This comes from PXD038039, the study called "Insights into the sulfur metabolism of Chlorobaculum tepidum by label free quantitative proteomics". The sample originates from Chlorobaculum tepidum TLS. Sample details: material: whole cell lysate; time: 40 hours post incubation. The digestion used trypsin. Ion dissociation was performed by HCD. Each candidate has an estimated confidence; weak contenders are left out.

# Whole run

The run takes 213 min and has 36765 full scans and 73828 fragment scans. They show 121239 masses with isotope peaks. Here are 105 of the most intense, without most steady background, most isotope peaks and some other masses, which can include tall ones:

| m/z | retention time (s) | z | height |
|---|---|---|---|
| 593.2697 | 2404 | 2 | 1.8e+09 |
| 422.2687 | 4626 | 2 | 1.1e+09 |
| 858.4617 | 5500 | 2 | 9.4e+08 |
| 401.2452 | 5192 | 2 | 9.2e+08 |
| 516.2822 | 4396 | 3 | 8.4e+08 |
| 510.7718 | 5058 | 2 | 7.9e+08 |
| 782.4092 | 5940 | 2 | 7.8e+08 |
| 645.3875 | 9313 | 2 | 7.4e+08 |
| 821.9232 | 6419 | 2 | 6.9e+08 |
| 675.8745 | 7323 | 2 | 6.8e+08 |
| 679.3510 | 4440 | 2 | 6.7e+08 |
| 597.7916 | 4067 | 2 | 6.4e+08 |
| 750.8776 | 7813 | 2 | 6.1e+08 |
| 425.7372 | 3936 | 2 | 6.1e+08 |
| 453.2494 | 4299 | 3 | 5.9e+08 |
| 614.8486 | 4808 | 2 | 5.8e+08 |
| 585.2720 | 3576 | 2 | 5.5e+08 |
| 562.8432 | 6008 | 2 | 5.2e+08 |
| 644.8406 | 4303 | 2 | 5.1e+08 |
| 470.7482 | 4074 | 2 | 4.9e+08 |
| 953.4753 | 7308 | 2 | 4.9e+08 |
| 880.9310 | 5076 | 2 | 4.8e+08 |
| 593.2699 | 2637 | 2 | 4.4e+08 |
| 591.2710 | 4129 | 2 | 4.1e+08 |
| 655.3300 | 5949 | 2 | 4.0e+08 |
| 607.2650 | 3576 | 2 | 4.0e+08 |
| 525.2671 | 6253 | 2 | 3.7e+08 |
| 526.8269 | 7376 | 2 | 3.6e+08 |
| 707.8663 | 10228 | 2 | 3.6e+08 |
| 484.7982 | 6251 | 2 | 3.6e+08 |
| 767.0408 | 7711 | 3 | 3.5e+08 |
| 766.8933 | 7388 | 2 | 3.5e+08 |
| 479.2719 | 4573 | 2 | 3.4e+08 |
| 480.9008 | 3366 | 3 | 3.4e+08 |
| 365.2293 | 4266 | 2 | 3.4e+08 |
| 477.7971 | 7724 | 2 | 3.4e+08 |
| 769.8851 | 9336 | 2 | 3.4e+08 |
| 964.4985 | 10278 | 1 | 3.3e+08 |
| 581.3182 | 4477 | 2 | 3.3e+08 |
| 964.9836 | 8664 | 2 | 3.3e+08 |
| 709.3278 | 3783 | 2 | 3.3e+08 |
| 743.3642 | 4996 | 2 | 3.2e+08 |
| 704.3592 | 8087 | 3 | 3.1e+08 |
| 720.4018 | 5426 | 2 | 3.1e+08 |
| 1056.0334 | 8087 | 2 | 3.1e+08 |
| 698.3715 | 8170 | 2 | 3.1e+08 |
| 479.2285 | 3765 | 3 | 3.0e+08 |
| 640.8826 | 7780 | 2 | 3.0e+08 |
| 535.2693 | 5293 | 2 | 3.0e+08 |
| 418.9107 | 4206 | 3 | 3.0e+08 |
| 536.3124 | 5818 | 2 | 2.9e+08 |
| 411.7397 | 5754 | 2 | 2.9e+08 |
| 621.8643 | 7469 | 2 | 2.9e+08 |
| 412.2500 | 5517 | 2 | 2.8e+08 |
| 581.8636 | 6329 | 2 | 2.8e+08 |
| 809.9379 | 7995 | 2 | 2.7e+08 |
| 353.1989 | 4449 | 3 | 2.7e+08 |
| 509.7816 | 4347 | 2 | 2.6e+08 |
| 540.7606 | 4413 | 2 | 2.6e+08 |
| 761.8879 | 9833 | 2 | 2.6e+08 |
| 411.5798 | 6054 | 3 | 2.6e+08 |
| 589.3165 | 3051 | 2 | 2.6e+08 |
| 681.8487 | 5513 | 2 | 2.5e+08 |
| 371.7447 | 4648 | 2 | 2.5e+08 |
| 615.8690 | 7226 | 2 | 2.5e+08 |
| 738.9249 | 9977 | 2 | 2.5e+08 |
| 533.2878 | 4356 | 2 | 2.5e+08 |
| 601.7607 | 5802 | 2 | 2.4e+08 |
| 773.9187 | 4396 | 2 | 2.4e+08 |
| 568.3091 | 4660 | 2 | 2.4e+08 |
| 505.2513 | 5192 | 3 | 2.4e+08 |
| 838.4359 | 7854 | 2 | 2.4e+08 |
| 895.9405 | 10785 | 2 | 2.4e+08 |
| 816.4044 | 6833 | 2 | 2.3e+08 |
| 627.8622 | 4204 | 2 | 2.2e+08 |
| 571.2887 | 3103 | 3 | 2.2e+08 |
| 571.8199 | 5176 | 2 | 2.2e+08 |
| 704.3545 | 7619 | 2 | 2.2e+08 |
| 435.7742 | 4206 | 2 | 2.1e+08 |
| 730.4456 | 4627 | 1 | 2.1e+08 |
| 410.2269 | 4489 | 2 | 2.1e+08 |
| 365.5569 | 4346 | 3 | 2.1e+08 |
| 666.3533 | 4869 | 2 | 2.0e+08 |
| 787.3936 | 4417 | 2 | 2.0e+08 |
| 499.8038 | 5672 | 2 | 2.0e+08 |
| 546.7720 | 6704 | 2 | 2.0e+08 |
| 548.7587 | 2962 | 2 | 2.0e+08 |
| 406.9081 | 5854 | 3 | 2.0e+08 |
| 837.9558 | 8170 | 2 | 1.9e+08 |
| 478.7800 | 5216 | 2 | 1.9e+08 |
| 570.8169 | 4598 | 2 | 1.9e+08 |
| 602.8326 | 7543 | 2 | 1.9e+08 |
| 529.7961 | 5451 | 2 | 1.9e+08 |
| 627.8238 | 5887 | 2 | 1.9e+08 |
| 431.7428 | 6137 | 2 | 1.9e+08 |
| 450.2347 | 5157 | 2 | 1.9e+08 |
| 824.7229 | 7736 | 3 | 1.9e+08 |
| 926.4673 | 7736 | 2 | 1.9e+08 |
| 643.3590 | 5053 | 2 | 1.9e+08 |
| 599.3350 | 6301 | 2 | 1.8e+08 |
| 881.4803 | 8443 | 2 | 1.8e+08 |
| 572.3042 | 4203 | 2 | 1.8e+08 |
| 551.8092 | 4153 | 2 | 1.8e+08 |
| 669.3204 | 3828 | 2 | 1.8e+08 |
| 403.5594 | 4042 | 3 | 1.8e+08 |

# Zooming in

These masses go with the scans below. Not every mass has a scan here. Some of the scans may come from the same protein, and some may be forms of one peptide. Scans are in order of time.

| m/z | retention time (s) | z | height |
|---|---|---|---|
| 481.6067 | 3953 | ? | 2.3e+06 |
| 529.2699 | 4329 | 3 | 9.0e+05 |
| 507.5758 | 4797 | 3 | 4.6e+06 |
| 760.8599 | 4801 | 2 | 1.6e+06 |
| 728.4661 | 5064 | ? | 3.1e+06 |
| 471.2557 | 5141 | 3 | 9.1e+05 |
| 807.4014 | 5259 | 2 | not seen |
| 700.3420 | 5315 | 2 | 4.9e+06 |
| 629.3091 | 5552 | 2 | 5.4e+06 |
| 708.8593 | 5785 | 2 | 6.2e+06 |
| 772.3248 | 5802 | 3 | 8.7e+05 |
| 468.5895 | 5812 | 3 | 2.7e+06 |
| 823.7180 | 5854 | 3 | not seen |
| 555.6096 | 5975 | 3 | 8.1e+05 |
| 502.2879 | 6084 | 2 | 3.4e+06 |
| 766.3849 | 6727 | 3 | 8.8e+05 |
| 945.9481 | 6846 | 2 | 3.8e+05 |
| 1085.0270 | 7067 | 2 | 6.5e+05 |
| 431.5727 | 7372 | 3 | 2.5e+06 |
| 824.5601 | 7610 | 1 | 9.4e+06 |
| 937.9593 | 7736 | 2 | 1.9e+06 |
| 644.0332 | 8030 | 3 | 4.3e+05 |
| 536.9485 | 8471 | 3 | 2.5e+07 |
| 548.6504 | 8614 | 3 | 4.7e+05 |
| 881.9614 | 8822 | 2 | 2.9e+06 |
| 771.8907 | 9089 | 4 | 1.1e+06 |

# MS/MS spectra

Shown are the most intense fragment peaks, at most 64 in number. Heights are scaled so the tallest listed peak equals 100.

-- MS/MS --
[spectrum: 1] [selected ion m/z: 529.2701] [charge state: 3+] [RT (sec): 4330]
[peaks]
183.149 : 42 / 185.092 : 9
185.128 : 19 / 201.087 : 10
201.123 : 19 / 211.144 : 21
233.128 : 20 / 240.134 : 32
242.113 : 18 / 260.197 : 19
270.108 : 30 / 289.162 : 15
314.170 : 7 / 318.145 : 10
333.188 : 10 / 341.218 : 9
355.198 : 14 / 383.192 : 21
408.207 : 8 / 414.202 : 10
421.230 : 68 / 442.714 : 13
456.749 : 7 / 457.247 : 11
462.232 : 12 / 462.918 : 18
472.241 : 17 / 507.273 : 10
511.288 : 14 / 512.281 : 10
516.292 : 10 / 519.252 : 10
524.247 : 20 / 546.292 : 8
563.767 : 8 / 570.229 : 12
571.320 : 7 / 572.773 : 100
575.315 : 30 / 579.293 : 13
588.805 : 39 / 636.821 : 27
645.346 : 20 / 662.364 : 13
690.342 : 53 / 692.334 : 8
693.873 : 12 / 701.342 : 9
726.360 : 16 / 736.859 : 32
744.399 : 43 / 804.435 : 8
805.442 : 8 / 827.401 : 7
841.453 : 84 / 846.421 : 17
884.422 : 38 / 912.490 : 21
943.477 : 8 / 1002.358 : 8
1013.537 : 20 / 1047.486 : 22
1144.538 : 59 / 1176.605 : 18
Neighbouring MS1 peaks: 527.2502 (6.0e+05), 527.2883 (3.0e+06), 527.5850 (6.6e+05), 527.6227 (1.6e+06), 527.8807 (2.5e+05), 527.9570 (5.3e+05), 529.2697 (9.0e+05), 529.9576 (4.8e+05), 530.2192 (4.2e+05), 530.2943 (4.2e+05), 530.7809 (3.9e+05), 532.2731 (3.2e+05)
Match: IAEKPYGHDLESAR - secure
Identified fragments: 333.188: y3 | 462.232: y4 | 575.315: y5 | 690.342: y6 | 827.401: y7 | 414.202: y7²⁺ | 884.422: y8 | 442.714: y8²⁺ | 1047.486: y9 | 524.247: y9²⁺ | 1144.538: y10 | 572.773: y10²⁺ | 636.821: y11²⁺ | 701.342: y12²⁺ | 736.859: y13²⁺ | 185.128: b2 | 314.170: b3 | 563.767: y10-H2O²⁺ | 692.334: y12-H2O²⁺ | 318.145: internal PYG | 355.198: internal EKP | 570.229: internal PYGHD

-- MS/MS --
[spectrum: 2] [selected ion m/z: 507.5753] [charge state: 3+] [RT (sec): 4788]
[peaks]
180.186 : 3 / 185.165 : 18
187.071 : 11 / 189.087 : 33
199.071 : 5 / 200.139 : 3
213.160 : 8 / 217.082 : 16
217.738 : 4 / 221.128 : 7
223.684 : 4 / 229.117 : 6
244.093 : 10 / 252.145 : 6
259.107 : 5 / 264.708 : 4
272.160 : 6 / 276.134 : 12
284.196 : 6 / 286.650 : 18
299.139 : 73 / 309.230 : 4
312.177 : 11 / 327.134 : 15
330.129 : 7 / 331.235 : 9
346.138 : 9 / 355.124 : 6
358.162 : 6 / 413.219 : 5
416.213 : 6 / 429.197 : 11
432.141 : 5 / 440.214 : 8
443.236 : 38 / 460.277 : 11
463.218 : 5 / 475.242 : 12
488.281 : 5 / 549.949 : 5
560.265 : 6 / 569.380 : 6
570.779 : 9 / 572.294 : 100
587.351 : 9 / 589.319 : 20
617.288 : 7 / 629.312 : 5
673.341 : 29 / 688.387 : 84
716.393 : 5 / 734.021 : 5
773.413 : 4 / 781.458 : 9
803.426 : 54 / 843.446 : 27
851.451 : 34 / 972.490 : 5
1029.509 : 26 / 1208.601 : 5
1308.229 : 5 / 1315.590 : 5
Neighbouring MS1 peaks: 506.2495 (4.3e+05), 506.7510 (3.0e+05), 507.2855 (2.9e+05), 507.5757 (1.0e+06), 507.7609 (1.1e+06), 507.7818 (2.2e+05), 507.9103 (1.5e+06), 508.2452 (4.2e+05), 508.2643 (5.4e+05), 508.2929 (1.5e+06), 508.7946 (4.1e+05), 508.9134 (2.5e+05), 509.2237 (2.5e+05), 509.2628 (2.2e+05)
Match: DTFQGEGLTPYHR - secure
Identified fragments: 312.177: y2 | 475.242: y3 | 572.294: y4 | 286.650: y4²⁺ | 673.341: y5 | 843.446: y7 | 972.490: y8 | 1029.509: y9 | 217.082: b2 | 413.219: y7-H2O²⁺ | 570.779: y10-NH3²⁺ | 199.071: b2-H2O | 346.138: b3-H2O | 189.087: a2 | 244.093: internal GEG | 272.160: internal GLT
Likely also present: LVSEVALER, charge 2, m/z 508.29; its peaks: 213.160: b2 | 488.281: y4 | 587.351: y5 | 716.393: y6 | 803.426: y7

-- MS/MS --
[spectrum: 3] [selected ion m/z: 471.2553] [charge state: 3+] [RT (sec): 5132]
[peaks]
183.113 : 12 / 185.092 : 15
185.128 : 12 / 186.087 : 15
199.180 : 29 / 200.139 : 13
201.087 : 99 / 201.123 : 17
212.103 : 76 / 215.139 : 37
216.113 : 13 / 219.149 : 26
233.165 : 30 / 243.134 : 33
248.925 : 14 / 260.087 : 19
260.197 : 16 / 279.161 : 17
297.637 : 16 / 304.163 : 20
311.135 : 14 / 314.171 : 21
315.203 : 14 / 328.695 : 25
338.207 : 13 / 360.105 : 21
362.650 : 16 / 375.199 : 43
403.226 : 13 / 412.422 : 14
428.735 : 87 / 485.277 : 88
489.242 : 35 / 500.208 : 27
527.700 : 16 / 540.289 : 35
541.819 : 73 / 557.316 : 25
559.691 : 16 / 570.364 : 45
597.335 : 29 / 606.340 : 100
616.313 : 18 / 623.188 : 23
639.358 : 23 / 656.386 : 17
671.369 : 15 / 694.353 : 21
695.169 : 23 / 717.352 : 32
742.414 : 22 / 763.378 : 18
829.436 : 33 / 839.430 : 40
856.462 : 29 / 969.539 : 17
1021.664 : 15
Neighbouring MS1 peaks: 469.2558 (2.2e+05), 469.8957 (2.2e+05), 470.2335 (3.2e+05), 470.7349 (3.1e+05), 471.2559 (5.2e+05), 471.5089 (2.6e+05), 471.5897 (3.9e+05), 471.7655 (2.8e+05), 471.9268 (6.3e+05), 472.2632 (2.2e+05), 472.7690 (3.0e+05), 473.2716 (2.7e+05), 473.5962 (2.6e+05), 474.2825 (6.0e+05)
Match: AEELIAEVPRER - secure
Identified fragments: 304.163: y2 | 557.316: y4 | 279.161: y4²⁺ | 656.386: y5 | 328.695: y5²⁺ | 856.462: y7 | 428.735: y7²⁺ | 969.539: y8 | 485.277: y8²⁺ | 541.819: y9²⁺ | 606.340: y10²⁺ | 201.087: b2 | 540.289: y4-NH3 | 639.358: y5-NH3 | 839.430: y7-NH3 | 597.335: y10-H2O²⁺ | 185.128: internal IA | 215.139: internal EL-CO | 243.134: internal EL | 314.171: internal IAE

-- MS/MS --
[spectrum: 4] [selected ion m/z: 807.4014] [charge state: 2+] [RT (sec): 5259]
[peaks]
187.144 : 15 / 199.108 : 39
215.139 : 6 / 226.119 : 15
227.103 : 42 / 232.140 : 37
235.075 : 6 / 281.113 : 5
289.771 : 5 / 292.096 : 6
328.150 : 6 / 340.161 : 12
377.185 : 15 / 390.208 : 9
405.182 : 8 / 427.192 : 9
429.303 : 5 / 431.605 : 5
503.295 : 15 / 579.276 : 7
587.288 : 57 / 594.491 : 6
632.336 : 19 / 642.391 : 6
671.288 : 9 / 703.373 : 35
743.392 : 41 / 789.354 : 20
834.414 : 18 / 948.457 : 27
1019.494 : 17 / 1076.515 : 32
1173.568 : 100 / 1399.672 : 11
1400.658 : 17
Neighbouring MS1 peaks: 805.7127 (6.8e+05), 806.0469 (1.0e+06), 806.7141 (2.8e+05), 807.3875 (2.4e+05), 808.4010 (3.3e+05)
Match: ITPEPGANMAELQSR - secure
Identified fragments: 390.208: y3 | 503.295: y4 | 632.336: y5 | 703.373: y6 | 834.414: y7 | 948.457: y8 | 1019.494: y9 | 1076.515: y10 | 1173.568: y11 | 587.288: y11²⁺ | 1399.672: y13 | 215.139: b2 | 187.144: a2 | 199.108: internal TP | 226.119: internal PGA | 227.103: internal PE | 328.150: internal TPE | 340.161: internal PGAN

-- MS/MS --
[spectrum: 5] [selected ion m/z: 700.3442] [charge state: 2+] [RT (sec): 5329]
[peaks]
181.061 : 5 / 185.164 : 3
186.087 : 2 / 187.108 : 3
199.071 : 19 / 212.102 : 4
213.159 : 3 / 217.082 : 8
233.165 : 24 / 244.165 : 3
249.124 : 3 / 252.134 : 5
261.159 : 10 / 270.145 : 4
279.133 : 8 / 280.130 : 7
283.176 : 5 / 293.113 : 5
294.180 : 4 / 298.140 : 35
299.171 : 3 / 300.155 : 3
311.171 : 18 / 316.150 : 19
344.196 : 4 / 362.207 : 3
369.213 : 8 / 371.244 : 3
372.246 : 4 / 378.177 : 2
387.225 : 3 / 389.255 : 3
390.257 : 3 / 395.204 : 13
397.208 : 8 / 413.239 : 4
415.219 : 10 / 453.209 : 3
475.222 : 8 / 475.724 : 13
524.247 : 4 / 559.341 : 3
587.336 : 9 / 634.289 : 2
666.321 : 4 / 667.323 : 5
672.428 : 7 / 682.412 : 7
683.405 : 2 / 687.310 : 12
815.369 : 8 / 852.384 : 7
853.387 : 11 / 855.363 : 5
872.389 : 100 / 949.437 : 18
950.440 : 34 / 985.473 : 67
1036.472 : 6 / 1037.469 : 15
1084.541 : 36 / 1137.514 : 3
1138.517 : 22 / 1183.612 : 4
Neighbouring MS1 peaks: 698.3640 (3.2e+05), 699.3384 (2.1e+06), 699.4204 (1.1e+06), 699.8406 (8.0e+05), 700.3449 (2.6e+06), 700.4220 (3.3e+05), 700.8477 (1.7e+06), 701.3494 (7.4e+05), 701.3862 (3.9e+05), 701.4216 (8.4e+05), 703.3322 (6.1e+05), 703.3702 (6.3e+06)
Match: ESVVIGQYEGYR - secure
Identified fragments: 395.204: y3 | 524.247: y4 | 687.310: y5 | 815.369: y6 | 872.389: y7 | 985.473: y8 | 1084.541: y9 | 1183.612: y10 | 217.082: b2 | 316.150: b3 | 415.219: b4 | 378.177: y3-NH3 | 855.363: y7-NH3 | 199.071: b2-H2O | 298.140: b3-H2O | 397.208: b4-H2O | 387.225: a4 | 185.164: internal VI-CO | 186.087: internal GQ | 187.108: internal SV | 213.159: internal VI | 293.113: internal YE | 299.171: internal IGQ

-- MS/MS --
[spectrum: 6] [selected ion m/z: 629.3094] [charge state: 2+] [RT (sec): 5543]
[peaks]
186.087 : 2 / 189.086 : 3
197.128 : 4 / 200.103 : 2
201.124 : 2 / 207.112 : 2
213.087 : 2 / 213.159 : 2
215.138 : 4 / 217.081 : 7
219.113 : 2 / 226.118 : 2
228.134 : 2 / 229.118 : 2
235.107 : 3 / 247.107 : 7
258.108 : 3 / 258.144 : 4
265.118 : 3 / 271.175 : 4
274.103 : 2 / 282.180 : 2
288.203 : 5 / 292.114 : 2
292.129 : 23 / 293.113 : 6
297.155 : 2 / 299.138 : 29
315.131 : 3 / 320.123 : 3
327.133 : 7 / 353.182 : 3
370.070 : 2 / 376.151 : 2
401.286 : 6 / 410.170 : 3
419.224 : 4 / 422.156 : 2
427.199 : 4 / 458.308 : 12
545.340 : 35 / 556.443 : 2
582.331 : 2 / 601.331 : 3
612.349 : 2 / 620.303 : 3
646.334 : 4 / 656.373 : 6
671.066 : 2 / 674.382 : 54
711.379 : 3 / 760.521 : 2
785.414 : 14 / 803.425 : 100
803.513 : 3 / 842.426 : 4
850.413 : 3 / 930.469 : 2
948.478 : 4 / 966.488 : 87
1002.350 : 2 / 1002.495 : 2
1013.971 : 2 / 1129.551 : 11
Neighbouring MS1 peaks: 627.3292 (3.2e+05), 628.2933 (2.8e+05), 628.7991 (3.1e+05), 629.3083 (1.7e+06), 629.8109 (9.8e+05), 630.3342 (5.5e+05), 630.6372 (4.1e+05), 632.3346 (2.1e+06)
Match: GAYYEESGLLR - secure
Identified fragments: 288.203: y2 | 401.286: y3 | 458.308: y4 | 545.340: y5 | 674.382: y6 | 803.425: y7 | 966.488: y8 | 1129.551: y9 | 292.129: b3 | 271.175: y2-NH3 | 656.373: y6-H2O | 785.414: y7-H2O | 948.478: y8-H2O | 620.303: parent-H2O²⁺ | 189.086: internal ES-CO | 207.112: internal AY-CO | 217.081: internal ES | 235.107: internal AY | 258.144: internal SGL | 265.118: internal YE-CO | 274.103: internal ESG | 293.113: internal YE | 299.138: internal YY-CO | 327.133: internal YY | 422.156: internal YEE

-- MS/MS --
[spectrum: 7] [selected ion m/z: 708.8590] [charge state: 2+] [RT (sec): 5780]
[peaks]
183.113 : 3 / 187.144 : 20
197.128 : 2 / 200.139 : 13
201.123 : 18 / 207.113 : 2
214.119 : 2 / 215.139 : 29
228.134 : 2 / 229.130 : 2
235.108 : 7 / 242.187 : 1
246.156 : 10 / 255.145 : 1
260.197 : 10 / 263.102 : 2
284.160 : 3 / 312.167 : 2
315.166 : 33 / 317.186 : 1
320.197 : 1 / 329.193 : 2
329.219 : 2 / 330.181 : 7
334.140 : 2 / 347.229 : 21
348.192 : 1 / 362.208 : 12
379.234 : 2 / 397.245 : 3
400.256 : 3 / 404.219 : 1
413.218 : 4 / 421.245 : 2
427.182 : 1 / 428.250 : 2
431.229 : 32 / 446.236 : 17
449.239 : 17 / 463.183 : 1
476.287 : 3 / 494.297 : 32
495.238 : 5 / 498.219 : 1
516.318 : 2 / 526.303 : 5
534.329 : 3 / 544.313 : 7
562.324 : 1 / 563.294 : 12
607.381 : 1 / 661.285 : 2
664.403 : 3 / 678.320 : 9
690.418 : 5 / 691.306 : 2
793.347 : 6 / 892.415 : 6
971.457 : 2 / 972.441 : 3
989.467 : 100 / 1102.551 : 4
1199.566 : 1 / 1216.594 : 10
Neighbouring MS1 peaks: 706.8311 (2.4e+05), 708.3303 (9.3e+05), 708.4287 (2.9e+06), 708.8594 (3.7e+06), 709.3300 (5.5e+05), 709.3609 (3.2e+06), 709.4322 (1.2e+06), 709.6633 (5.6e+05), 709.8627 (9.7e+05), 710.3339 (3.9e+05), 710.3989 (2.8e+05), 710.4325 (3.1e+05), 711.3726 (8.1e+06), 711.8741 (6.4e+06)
Match: TVNIPVDDAYGPR - secure
Identified fragments: 329.193: y3 | 563.294: y5 | 678.320: y6 | 793.347: y7 | 892.415: y8 | 989.467: y9 | 495.238: y9²⁺ | 1102.551: y10 | 1216.594: y11 | 201.123: b2 | 315.166: b3 | 428.250: b4 | 255.145: y2-NH3 | 312.167: y3-NH3 | 971.457: y9-H2O | 972.441: y9-NH3 | 1199.566: y11-NH3 | 183.113: b2-H2O | 400.256: a4 | 197.128: internal PV | 200.139: internal NI-CO | 207.113: internal AY-CO | 214.119: internal VN | 228.134: internal NI | 235.108: internal AY | 427.182: internal PVDD | 498.219: internal PVDDA | 661.285: internal PVDDAY

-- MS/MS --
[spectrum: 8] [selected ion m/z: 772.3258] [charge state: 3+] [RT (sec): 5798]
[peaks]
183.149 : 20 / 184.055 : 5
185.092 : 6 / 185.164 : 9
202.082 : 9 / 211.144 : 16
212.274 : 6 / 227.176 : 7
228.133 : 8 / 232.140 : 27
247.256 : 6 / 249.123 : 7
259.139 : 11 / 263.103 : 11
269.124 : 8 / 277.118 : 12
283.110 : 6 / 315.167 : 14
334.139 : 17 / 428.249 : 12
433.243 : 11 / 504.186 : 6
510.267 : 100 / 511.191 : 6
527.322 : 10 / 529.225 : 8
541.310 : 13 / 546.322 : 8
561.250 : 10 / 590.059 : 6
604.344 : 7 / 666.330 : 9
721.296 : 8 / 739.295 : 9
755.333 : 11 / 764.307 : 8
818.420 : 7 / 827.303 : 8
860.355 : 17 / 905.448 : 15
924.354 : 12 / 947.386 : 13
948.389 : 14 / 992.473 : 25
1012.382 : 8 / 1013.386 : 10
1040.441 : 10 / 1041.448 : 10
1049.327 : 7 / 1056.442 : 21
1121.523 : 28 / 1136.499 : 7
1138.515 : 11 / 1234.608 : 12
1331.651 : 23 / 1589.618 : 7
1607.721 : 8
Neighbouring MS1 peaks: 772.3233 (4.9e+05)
Match: unidentified
A peptide near this m/z would explain some peaks: VLPIESSNYPTPAR, charge 2, m/z 772.41; its peaks: 541.310: y5 | 818.420: y7 | 905.448: y8 | 992.473: y9 | 1121.523: y10 | 1234.608: y11 | 1331.651: y12

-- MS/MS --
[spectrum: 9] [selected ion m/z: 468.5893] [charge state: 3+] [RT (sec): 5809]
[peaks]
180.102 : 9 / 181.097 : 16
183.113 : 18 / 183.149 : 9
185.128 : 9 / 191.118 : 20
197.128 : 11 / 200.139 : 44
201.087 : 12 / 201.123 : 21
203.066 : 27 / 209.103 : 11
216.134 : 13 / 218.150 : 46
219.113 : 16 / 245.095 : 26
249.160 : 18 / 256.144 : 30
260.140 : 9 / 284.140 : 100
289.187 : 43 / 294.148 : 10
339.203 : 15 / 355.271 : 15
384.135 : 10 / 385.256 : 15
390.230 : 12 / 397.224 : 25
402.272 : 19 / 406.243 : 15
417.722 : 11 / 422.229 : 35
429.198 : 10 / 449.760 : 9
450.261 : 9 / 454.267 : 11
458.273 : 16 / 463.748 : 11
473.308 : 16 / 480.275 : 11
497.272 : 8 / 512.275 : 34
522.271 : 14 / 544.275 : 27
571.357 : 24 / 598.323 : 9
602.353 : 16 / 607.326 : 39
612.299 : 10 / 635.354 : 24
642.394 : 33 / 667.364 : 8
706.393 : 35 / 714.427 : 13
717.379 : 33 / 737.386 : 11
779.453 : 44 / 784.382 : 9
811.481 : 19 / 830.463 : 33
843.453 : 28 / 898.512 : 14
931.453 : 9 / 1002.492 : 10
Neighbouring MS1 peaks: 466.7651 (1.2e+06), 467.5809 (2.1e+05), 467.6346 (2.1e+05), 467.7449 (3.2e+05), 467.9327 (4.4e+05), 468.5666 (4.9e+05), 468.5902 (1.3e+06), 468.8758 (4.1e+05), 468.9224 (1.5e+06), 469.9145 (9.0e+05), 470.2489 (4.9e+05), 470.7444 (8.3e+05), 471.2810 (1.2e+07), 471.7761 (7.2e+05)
Match: DILDLM(ox)DIGVRK - outside chance
Identified fragments: 417.722: y7²⁺ | 1002.492: b9 | 385.256: y3-NH3 | 201.123: a2
Likely also present: SDIPM(ox)HALSM(ox)LR, charge 3, m/z 468.23; its peaks: 203.066: b2 | 522.271: y4 | 635.354: y5 | 706.393: y6 | 843.453: y7

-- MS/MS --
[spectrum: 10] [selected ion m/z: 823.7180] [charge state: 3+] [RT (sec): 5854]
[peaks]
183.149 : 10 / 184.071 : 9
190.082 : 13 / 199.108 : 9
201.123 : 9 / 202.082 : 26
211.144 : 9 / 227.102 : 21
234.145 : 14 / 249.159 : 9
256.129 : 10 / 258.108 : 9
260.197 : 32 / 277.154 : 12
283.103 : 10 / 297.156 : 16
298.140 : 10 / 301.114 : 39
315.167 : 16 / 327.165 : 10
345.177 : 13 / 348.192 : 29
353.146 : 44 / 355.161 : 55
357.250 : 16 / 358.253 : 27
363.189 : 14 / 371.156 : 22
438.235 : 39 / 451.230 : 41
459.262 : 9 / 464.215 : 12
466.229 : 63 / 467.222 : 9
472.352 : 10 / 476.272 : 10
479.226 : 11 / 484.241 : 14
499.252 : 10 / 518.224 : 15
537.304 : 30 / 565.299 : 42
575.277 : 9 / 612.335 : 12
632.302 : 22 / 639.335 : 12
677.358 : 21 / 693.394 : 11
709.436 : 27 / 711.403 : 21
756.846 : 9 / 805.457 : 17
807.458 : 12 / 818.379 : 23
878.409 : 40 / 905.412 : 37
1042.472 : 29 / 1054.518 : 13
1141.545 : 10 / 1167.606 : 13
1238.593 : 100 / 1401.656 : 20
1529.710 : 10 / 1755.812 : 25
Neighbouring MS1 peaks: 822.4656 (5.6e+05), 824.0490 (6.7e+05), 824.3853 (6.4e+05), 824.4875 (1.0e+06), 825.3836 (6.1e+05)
Match: NSIDGQVPEQYPVHSWGPESSR - secure
Identified fragments: 575.277: y5 | 632.302: y6 | 818.379: y7 | 905.412: y8 | 1042.472: y9 | 1141.545: y10 | 1238.593: y11 | 1401.656: y12 | 1529.710: y13 | 1755.812: y15 | 878.409: y15²⁺ | 202.082: b2 | 315.167: b3 | 756.846: y13-NH3²⁺ | 184.071: b2-H2O | 297.156: b3-H2O | 298.140: b3-NH3 | 301.114: internal DGQ | 355.161: internal PEQ | 371.156: internal GPES | 518.224: internal PEQY

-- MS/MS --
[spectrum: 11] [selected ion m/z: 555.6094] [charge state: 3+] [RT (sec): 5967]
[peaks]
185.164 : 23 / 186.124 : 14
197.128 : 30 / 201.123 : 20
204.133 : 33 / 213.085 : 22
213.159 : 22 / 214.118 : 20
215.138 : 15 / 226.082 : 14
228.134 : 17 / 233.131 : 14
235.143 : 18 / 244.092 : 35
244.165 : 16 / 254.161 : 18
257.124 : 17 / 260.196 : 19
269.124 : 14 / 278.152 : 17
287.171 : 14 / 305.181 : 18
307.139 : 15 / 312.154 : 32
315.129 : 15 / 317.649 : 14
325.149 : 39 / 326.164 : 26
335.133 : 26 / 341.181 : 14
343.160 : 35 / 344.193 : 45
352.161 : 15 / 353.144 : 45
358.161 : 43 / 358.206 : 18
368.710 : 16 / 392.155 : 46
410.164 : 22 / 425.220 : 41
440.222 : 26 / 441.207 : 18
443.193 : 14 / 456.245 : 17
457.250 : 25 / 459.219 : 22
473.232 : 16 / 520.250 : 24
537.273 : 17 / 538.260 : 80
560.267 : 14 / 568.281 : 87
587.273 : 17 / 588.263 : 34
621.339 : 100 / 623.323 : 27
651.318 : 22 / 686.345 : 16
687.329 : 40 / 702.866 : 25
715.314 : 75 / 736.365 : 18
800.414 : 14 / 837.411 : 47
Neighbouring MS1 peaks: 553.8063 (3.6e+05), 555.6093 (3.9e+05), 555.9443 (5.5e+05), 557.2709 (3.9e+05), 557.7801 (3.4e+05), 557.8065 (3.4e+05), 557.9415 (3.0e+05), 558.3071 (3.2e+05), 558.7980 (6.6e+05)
Match: RPGEQM(ox)ITDPVFMK - secure
Identified fragments: 278.152: y2 | 425.220: y3 | 621.339: y5 | 736.365: y6 | 837.411: y7 | 254.161: b2 | 440.222: b4 | 568.281: b5 | 715.314: b6 | 358.161: b6²⁺ | 651.318: b6-CH4SO | 312.154: internal DPV | 315.129: internal GEQ | 344.193: internal PVF | 459.219: internal DPVF

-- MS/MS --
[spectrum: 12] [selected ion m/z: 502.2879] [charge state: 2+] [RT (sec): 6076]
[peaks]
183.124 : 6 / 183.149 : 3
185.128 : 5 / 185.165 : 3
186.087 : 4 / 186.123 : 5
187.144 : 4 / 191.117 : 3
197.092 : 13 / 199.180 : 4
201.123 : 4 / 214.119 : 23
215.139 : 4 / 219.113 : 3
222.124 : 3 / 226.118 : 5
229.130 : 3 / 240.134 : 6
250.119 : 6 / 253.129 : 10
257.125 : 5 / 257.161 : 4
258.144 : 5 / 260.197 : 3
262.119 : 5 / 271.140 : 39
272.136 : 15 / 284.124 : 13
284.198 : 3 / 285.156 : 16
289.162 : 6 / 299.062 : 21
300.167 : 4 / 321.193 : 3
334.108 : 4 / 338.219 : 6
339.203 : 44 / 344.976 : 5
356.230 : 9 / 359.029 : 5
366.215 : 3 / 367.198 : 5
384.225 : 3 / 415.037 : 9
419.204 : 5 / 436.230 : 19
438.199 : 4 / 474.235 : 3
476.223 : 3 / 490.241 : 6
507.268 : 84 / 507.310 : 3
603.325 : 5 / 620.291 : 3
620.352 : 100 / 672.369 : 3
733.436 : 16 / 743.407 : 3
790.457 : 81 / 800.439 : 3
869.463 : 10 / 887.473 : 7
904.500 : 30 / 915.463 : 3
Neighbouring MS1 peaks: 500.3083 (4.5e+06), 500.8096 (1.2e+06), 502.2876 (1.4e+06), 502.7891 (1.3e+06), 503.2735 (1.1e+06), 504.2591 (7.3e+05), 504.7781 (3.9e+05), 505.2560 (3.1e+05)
Match: VNGLIAFNR - secure
Identified fragments: 289.162: y2 | 436.230: y3 | 507.268: y4 | 620.352: y5 | 733.436: y6 | 790.457: y7 | 904.500: y8 | 214.119: b2 | 271.140: b3 | 384.225: b4 | 272.136: y2-NH3 | 419.204: y3-NH3 | 490.241: y4-NH3 | 603.325: y5-NH3 | 887.473: y8-NH3 | 197.092: b2-NH3 | 253.129: b3-H2O | 366.215: b4-H2O | 367.198: b4-NH3 | 186.123: a2 | 356.230: a4 | 185.128: internal IA | 191.117: internal AF-CO | 219.113: internal AF | 262.119: internal FN | 284.198: internal GLI | 285.156: internal NGL

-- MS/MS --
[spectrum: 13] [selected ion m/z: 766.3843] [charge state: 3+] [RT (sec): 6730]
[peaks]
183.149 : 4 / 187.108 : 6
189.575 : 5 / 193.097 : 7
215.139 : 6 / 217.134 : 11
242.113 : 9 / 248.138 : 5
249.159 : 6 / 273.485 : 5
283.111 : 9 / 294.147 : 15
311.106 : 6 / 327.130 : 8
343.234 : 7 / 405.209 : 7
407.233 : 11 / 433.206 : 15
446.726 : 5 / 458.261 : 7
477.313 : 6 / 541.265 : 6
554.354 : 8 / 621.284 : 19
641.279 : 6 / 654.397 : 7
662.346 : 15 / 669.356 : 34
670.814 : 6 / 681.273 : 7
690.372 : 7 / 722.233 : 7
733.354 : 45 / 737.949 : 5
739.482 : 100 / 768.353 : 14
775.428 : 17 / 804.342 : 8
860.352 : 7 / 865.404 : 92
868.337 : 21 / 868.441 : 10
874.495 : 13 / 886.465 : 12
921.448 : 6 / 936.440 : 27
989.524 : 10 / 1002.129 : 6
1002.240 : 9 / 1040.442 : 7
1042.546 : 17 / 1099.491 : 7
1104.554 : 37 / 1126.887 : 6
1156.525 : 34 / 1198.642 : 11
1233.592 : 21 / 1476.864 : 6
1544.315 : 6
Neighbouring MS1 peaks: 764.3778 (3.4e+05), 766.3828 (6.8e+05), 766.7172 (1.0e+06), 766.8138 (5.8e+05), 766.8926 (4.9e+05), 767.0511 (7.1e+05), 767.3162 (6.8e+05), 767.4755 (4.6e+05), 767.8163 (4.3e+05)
Match: KVIGANDTSVGVGYAPFSETER - probable
Identified fragments: 405.209: y3 | 621.284: y5 | 768.353: y6 | 865.404: y7 | 433.206: y7²⁺ | 936.440: y8 | 1156.525: y10 | 886.465: b9 | 1042.546: b11 | 1198.642: b13

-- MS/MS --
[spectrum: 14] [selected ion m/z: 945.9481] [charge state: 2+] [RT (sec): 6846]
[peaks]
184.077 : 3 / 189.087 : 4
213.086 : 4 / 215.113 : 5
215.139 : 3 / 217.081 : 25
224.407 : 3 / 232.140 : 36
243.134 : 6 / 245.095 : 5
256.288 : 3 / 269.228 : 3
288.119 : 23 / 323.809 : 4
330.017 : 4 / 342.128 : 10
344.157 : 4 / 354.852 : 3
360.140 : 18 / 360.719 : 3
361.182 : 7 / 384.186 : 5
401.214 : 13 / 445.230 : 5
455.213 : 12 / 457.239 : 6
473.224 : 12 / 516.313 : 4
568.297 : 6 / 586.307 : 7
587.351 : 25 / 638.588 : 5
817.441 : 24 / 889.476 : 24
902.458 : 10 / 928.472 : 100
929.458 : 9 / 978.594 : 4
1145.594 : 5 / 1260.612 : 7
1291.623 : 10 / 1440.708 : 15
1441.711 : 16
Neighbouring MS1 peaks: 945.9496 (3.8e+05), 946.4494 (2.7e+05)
Match: SEAVPM(ox)DQQPFELVER - probable
Identified fragments: 516.313: y4 | 889.476: y7 | 1145.594: y9 | 1260.612: y10 | 217.081: b2 | 288.119: b3 | 1440.708: y12-CH4SO | 189.087: a2 | 1441.711: y12-CH4SO 13C

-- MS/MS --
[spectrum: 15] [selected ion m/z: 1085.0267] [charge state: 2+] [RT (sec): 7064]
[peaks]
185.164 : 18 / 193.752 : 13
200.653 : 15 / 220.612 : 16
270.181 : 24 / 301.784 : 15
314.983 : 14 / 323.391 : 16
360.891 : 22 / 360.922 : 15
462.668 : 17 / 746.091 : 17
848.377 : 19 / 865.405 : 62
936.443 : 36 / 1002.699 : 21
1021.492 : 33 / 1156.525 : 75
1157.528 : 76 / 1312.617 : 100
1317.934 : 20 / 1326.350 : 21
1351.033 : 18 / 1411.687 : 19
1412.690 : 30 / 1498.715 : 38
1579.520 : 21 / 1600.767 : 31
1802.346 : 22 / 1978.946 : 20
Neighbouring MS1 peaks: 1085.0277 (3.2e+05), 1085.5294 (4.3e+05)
Relative to scan 13, this peptide measures about 128.09 Da lighter. Shared peaks include that scan's y7, y8 and y10.
Match: VIGANDTSVGVGYAPFSETER - probable
Identified fragments: 865.405: y7 | 936.443: y8 | 1156.525: y10 | 1312.617: y12 | 1411.687: y13 | 1498.715: y14 | 270.181: b3 | 848.377: y7-NH3 | 185.164: a2 | 1157.528: y10 13C | 1412.690: y13 13C

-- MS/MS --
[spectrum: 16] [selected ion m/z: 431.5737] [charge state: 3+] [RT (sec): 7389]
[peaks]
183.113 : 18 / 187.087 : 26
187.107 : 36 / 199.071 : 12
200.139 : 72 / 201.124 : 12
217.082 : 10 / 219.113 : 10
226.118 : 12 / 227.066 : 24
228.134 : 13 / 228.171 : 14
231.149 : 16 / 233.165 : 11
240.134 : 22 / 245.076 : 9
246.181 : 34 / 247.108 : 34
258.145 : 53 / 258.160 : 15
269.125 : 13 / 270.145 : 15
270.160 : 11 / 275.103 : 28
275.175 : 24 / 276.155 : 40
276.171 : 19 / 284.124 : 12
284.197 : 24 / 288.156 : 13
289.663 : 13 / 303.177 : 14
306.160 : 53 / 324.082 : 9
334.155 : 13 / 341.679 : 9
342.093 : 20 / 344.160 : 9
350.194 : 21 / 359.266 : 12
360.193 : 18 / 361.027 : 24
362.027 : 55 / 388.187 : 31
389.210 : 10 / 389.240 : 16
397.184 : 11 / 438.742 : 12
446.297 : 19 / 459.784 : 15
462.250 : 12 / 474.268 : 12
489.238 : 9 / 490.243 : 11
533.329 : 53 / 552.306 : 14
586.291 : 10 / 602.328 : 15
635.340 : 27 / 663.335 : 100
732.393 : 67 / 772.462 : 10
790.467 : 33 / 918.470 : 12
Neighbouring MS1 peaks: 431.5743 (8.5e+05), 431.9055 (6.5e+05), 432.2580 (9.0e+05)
Match: no reliable match

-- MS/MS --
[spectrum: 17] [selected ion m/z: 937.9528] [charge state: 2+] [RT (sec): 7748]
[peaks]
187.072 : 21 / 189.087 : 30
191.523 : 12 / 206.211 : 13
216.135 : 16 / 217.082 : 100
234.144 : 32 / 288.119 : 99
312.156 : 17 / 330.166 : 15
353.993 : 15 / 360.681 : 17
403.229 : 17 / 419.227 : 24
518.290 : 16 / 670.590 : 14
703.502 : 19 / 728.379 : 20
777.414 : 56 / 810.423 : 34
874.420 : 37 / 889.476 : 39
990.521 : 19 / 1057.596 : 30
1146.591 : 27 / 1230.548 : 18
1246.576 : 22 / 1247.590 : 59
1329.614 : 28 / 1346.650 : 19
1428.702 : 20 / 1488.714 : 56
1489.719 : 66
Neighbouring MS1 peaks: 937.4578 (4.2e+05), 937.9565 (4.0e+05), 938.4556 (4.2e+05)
Relative to scan 14, the neutral mass is about 15.99 Da lighter. Recurring here: scan 14's b2, b3 and y7.
Match: SEAVPMDQQPFELVER - probable
Identified fragments: 403.229: y3 | 889.476: y7 | 1488.714: y12 | 217.082: b2 | 288.119: b3 | 1230.548: b11 | 189.087: a2 | 1489.719: y12 13C

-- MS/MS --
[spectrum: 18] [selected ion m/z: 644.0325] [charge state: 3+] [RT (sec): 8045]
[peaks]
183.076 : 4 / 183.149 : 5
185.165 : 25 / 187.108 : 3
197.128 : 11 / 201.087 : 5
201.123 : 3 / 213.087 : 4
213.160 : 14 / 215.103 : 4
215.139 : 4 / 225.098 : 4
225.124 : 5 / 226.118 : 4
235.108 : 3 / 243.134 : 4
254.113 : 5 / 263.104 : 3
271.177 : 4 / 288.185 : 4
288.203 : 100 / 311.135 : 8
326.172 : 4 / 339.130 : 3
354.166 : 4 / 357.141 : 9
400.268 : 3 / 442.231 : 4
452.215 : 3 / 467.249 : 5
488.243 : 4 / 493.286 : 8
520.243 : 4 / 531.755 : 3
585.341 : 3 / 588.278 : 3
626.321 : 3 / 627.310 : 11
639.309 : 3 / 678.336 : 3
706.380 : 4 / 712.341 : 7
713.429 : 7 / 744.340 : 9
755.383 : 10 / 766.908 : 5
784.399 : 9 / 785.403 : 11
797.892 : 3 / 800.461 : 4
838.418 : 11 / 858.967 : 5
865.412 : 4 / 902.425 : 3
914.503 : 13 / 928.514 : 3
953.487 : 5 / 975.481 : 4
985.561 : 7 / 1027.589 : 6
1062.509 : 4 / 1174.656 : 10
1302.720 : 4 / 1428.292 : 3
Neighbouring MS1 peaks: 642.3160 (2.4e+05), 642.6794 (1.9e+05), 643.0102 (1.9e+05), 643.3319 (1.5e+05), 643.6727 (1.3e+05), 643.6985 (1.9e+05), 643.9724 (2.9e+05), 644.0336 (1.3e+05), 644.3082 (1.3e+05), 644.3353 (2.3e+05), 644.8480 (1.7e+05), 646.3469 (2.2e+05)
Match: IVLATEQFLNSPALKER as its M+1 isotope - secure
Identified fragments: 713.429: y6 | 800.461: y7 | 914.503: y8 | 1027.589: y9 | 1174.656: y10 | 1302.720: y11 | 766.908: y13²⁺ | 858.967: y15²⁺ | 213.160: b2 | 185.165: a2

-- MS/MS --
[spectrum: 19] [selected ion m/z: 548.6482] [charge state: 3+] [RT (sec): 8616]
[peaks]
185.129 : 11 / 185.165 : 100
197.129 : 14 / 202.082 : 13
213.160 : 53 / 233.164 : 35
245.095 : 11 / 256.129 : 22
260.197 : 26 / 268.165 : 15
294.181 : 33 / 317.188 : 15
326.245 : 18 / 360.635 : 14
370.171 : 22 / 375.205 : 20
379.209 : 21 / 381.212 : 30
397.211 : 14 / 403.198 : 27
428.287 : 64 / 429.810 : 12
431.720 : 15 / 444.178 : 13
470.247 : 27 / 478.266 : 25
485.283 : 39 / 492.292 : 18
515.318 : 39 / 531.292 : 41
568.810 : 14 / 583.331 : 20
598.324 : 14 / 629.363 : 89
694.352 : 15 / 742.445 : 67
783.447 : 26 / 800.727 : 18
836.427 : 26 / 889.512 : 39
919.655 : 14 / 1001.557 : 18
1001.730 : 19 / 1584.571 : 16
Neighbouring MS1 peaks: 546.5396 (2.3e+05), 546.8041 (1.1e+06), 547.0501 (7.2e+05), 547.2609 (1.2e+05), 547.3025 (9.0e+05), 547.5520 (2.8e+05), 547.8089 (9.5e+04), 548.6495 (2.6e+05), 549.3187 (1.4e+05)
Match: IVLATEQFLNSPALK - secure
Identified fragments: 260.197: y2 | 428.287: y4 | 515.318: y5 | 629.363: y6 | 742.445: y7 | 889.512: y8 | 213.160: b2 | 326.245: b3 | 185.165: a2 | 185.129: internal LA | 202.082: internal NS | 256.129: internal SPA | 370.171: internal NSPA | 375.205: internal FLN

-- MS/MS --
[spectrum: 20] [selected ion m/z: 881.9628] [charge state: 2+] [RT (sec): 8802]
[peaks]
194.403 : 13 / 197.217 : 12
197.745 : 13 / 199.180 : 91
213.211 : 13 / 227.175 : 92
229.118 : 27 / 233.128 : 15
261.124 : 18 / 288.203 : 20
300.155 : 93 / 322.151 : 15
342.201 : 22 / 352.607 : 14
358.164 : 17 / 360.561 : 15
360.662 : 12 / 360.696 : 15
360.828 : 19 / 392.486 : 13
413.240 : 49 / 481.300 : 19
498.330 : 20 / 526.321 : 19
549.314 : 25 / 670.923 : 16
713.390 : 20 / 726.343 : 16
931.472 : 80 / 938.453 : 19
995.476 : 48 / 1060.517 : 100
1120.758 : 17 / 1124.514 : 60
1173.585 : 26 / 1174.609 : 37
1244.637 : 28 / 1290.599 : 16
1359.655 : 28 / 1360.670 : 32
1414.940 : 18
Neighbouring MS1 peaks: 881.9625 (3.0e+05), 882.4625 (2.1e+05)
Match: LLLDAIEGNQM(ox)NFIR - secure
Identified fragments: 288.203: y2 | 549.314: y4 | 938.453: y7 | 995.476: y8 | 1124.514: y9 | 227.175: b2 | 526.321: b5 | 931.472: y8-CH4SO | 1060.517: y9-CH4SO | 1244.637: y11-CH4SO | 199.180: a2 | 498.330: a5 | 300.155: internal LDA | 342.201: internal LLD | 413.240: internal LLDA

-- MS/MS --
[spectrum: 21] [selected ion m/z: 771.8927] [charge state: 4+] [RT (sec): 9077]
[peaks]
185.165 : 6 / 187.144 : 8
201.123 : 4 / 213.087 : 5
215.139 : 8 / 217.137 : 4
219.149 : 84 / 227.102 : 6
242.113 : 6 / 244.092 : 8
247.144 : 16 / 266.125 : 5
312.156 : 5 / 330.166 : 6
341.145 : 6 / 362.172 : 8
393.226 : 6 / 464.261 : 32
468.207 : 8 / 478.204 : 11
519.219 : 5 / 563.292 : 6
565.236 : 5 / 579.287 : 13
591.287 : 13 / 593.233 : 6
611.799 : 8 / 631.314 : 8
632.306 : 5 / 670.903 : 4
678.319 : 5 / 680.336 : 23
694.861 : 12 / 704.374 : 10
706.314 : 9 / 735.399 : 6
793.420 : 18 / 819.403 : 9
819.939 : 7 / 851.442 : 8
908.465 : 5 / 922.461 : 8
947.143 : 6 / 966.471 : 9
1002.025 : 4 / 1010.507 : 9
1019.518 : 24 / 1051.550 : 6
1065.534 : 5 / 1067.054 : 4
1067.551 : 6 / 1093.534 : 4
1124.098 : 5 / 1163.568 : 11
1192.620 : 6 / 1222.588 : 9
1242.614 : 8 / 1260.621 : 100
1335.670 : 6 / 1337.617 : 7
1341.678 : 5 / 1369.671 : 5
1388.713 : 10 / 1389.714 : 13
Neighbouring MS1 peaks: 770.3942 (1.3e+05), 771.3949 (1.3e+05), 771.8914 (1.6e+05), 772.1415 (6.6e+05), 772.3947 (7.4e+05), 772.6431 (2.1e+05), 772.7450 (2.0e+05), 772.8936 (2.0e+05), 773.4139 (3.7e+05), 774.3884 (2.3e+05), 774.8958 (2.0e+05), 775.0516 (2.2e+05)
Match: FVDPDQHLLFQNEIKPGSPELTDAFAR - secure
Identified fragments: 393.226: y3 | 464.261: y4 | 579.287: y5 | 680.336: y6 | 793.420: y7 | 922.461: y8 | 1019.518: y9 | 1163.568: y11 | 1260.621: y12 | 1388.713: y13 | 694.861: y13²⁺ | 1010.507: y18²⁺ | 1067.054: y19²⁺ | 908.465: y24³⁺ | 247.144: b2 | 362.172: b3 | 1065.534: b9 | 947.143: b25³⁺ | 1242.614: y12-H2O | 219.149: a2 | 187.144: internal LT-CO | 213.087: internal DP | 215.139: internal LT | 227.102: internal PE | 242.113: internal PGS | 244.092: internal DQ | 266.125: internal QH | 312.156: internal VDP | 330.166: internal LTD | 341.145: internal PDQ | 468.207: internal PGSPE | 478.204: internal PDQH | 519.219: internal FQNE | 591.287: internal PDQHL | 704.374: internal PDQHLL | 1067.551: y19²⁺ 13C | 1389.714: y13 13C

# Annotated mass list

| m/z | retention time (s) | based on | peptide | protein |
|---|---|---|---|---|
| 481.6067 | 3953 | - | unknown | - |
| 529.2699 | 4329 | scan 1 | IAEKPYGHDLESAR | zwf |
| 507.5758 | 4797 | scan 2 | DTFQGEGLTPYHR | zwf |
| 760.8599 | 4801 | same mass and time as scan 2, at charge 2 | DTFQGEGLTPYHR | zwf |
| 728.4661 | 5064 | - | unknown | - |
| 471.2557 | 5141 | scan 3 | AEELIAEVPRER | Peptidyl-prolyl cis-trans isomerase (Q8KB93) |
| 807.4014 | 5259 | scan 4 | ITPEPGANMAELQSR | S-adenosylmethionine synthase, archaeal-type (Q8KEZ2) |
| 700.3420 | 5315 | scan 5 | ESVVIGQYEGYR | zwf |
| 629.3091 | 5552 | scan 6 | GAYYEESGLLR | zwf |
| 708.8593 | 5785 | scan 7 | TVNIPVDDAYGPR | Peptidyl-prolyl cis-trans isomerase (Q8KB93) |
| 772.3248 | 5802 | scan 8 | unknown | - |
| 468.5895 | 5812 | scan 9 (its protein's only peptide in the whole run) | DILDLM(ox)DIGVRK (only a guess) | Uncharacterized protein (Q8KG06), if the peptide is right (rests on one peptide) |
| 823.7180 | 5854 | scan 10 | NSIDGQVPEQYPVHSWGPESSR | zwf |
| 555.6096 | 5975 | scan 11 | RPGEQM(ox)ITDPVFMK | zwf |
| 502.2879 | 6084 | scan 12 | VNGLIAFNR | S-adenosylmethionine synthase, archaeal-type (Q8KEZ2) |
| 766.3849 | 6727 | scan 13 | KVIGANDTSVGVGYAPFSETER | S-adenosylmethionine synthase, archaeal-type (Q8KEZ2) |
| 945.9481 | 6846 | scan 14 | SEAVPM(ox)DQQPFELVER | S-adenosylmethionine synthase, archaeal-type (Q8KEZ2) |
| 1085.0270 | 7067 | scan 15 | VIGANDTSVGVGYAPFSETER | S-adenosylmethionine synthase, archaeal-type (Q8KEZ2) |
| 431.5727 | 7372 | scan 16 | unknown | - |
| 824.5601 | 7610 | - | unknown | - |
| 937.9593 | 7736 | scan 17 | SEAVPMDQQPFELVER | S-adenosylmethionine synthase, archaeal-type (Q8KEZ2) |
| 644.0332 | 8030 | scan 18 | IVLATEQFLNSPALKER as its M+1 isotope | S-adenosylmethionine synthase, archaeal-type (Q8KEZ2) |
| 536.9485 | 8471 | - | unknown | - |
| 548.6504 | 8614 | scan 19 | IVLATEQFLNSPALK | S-adenosylmethionine synthase, archaeal-type (Q8KEZ2) |
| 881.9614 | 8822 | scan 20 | LLLDAIEGNQM(ox)NFIR | zwf |
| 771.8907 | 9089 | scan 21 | FVDPDQHLLFQNEIKPGSPELTDAFAR | S-adenosylmethionine synthase, archaeal-type (Q8KEZ2) |

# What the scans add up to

- Scans 1, 2, 5, 6, 10, 11 and 20: 7 peptides of Glucose-6-phosphate 1-dehydrogenase (zwf, Q8KBB6). These scans cover residues 156-169, 235-245, 293-304, 394-407, 412-439 and 455-476 of its 479 residues.
- Scans 3 and 7: 2 peptides of Peptidyl-prolyl cis-trans isomerase (CT1896, Q8KB93). These scans cover residues 60-84 of its 142 residues.
- Scans 4, 12, 13, 14, 15, 17, 18, 19 and 21: 8 peptides of S-adenosylmethionine synthase, archaeal-type (CT0540, Q8KEZ2). These scans cover residues 12-27, 124-189, 292-300 and 363-377 of its 404 residues.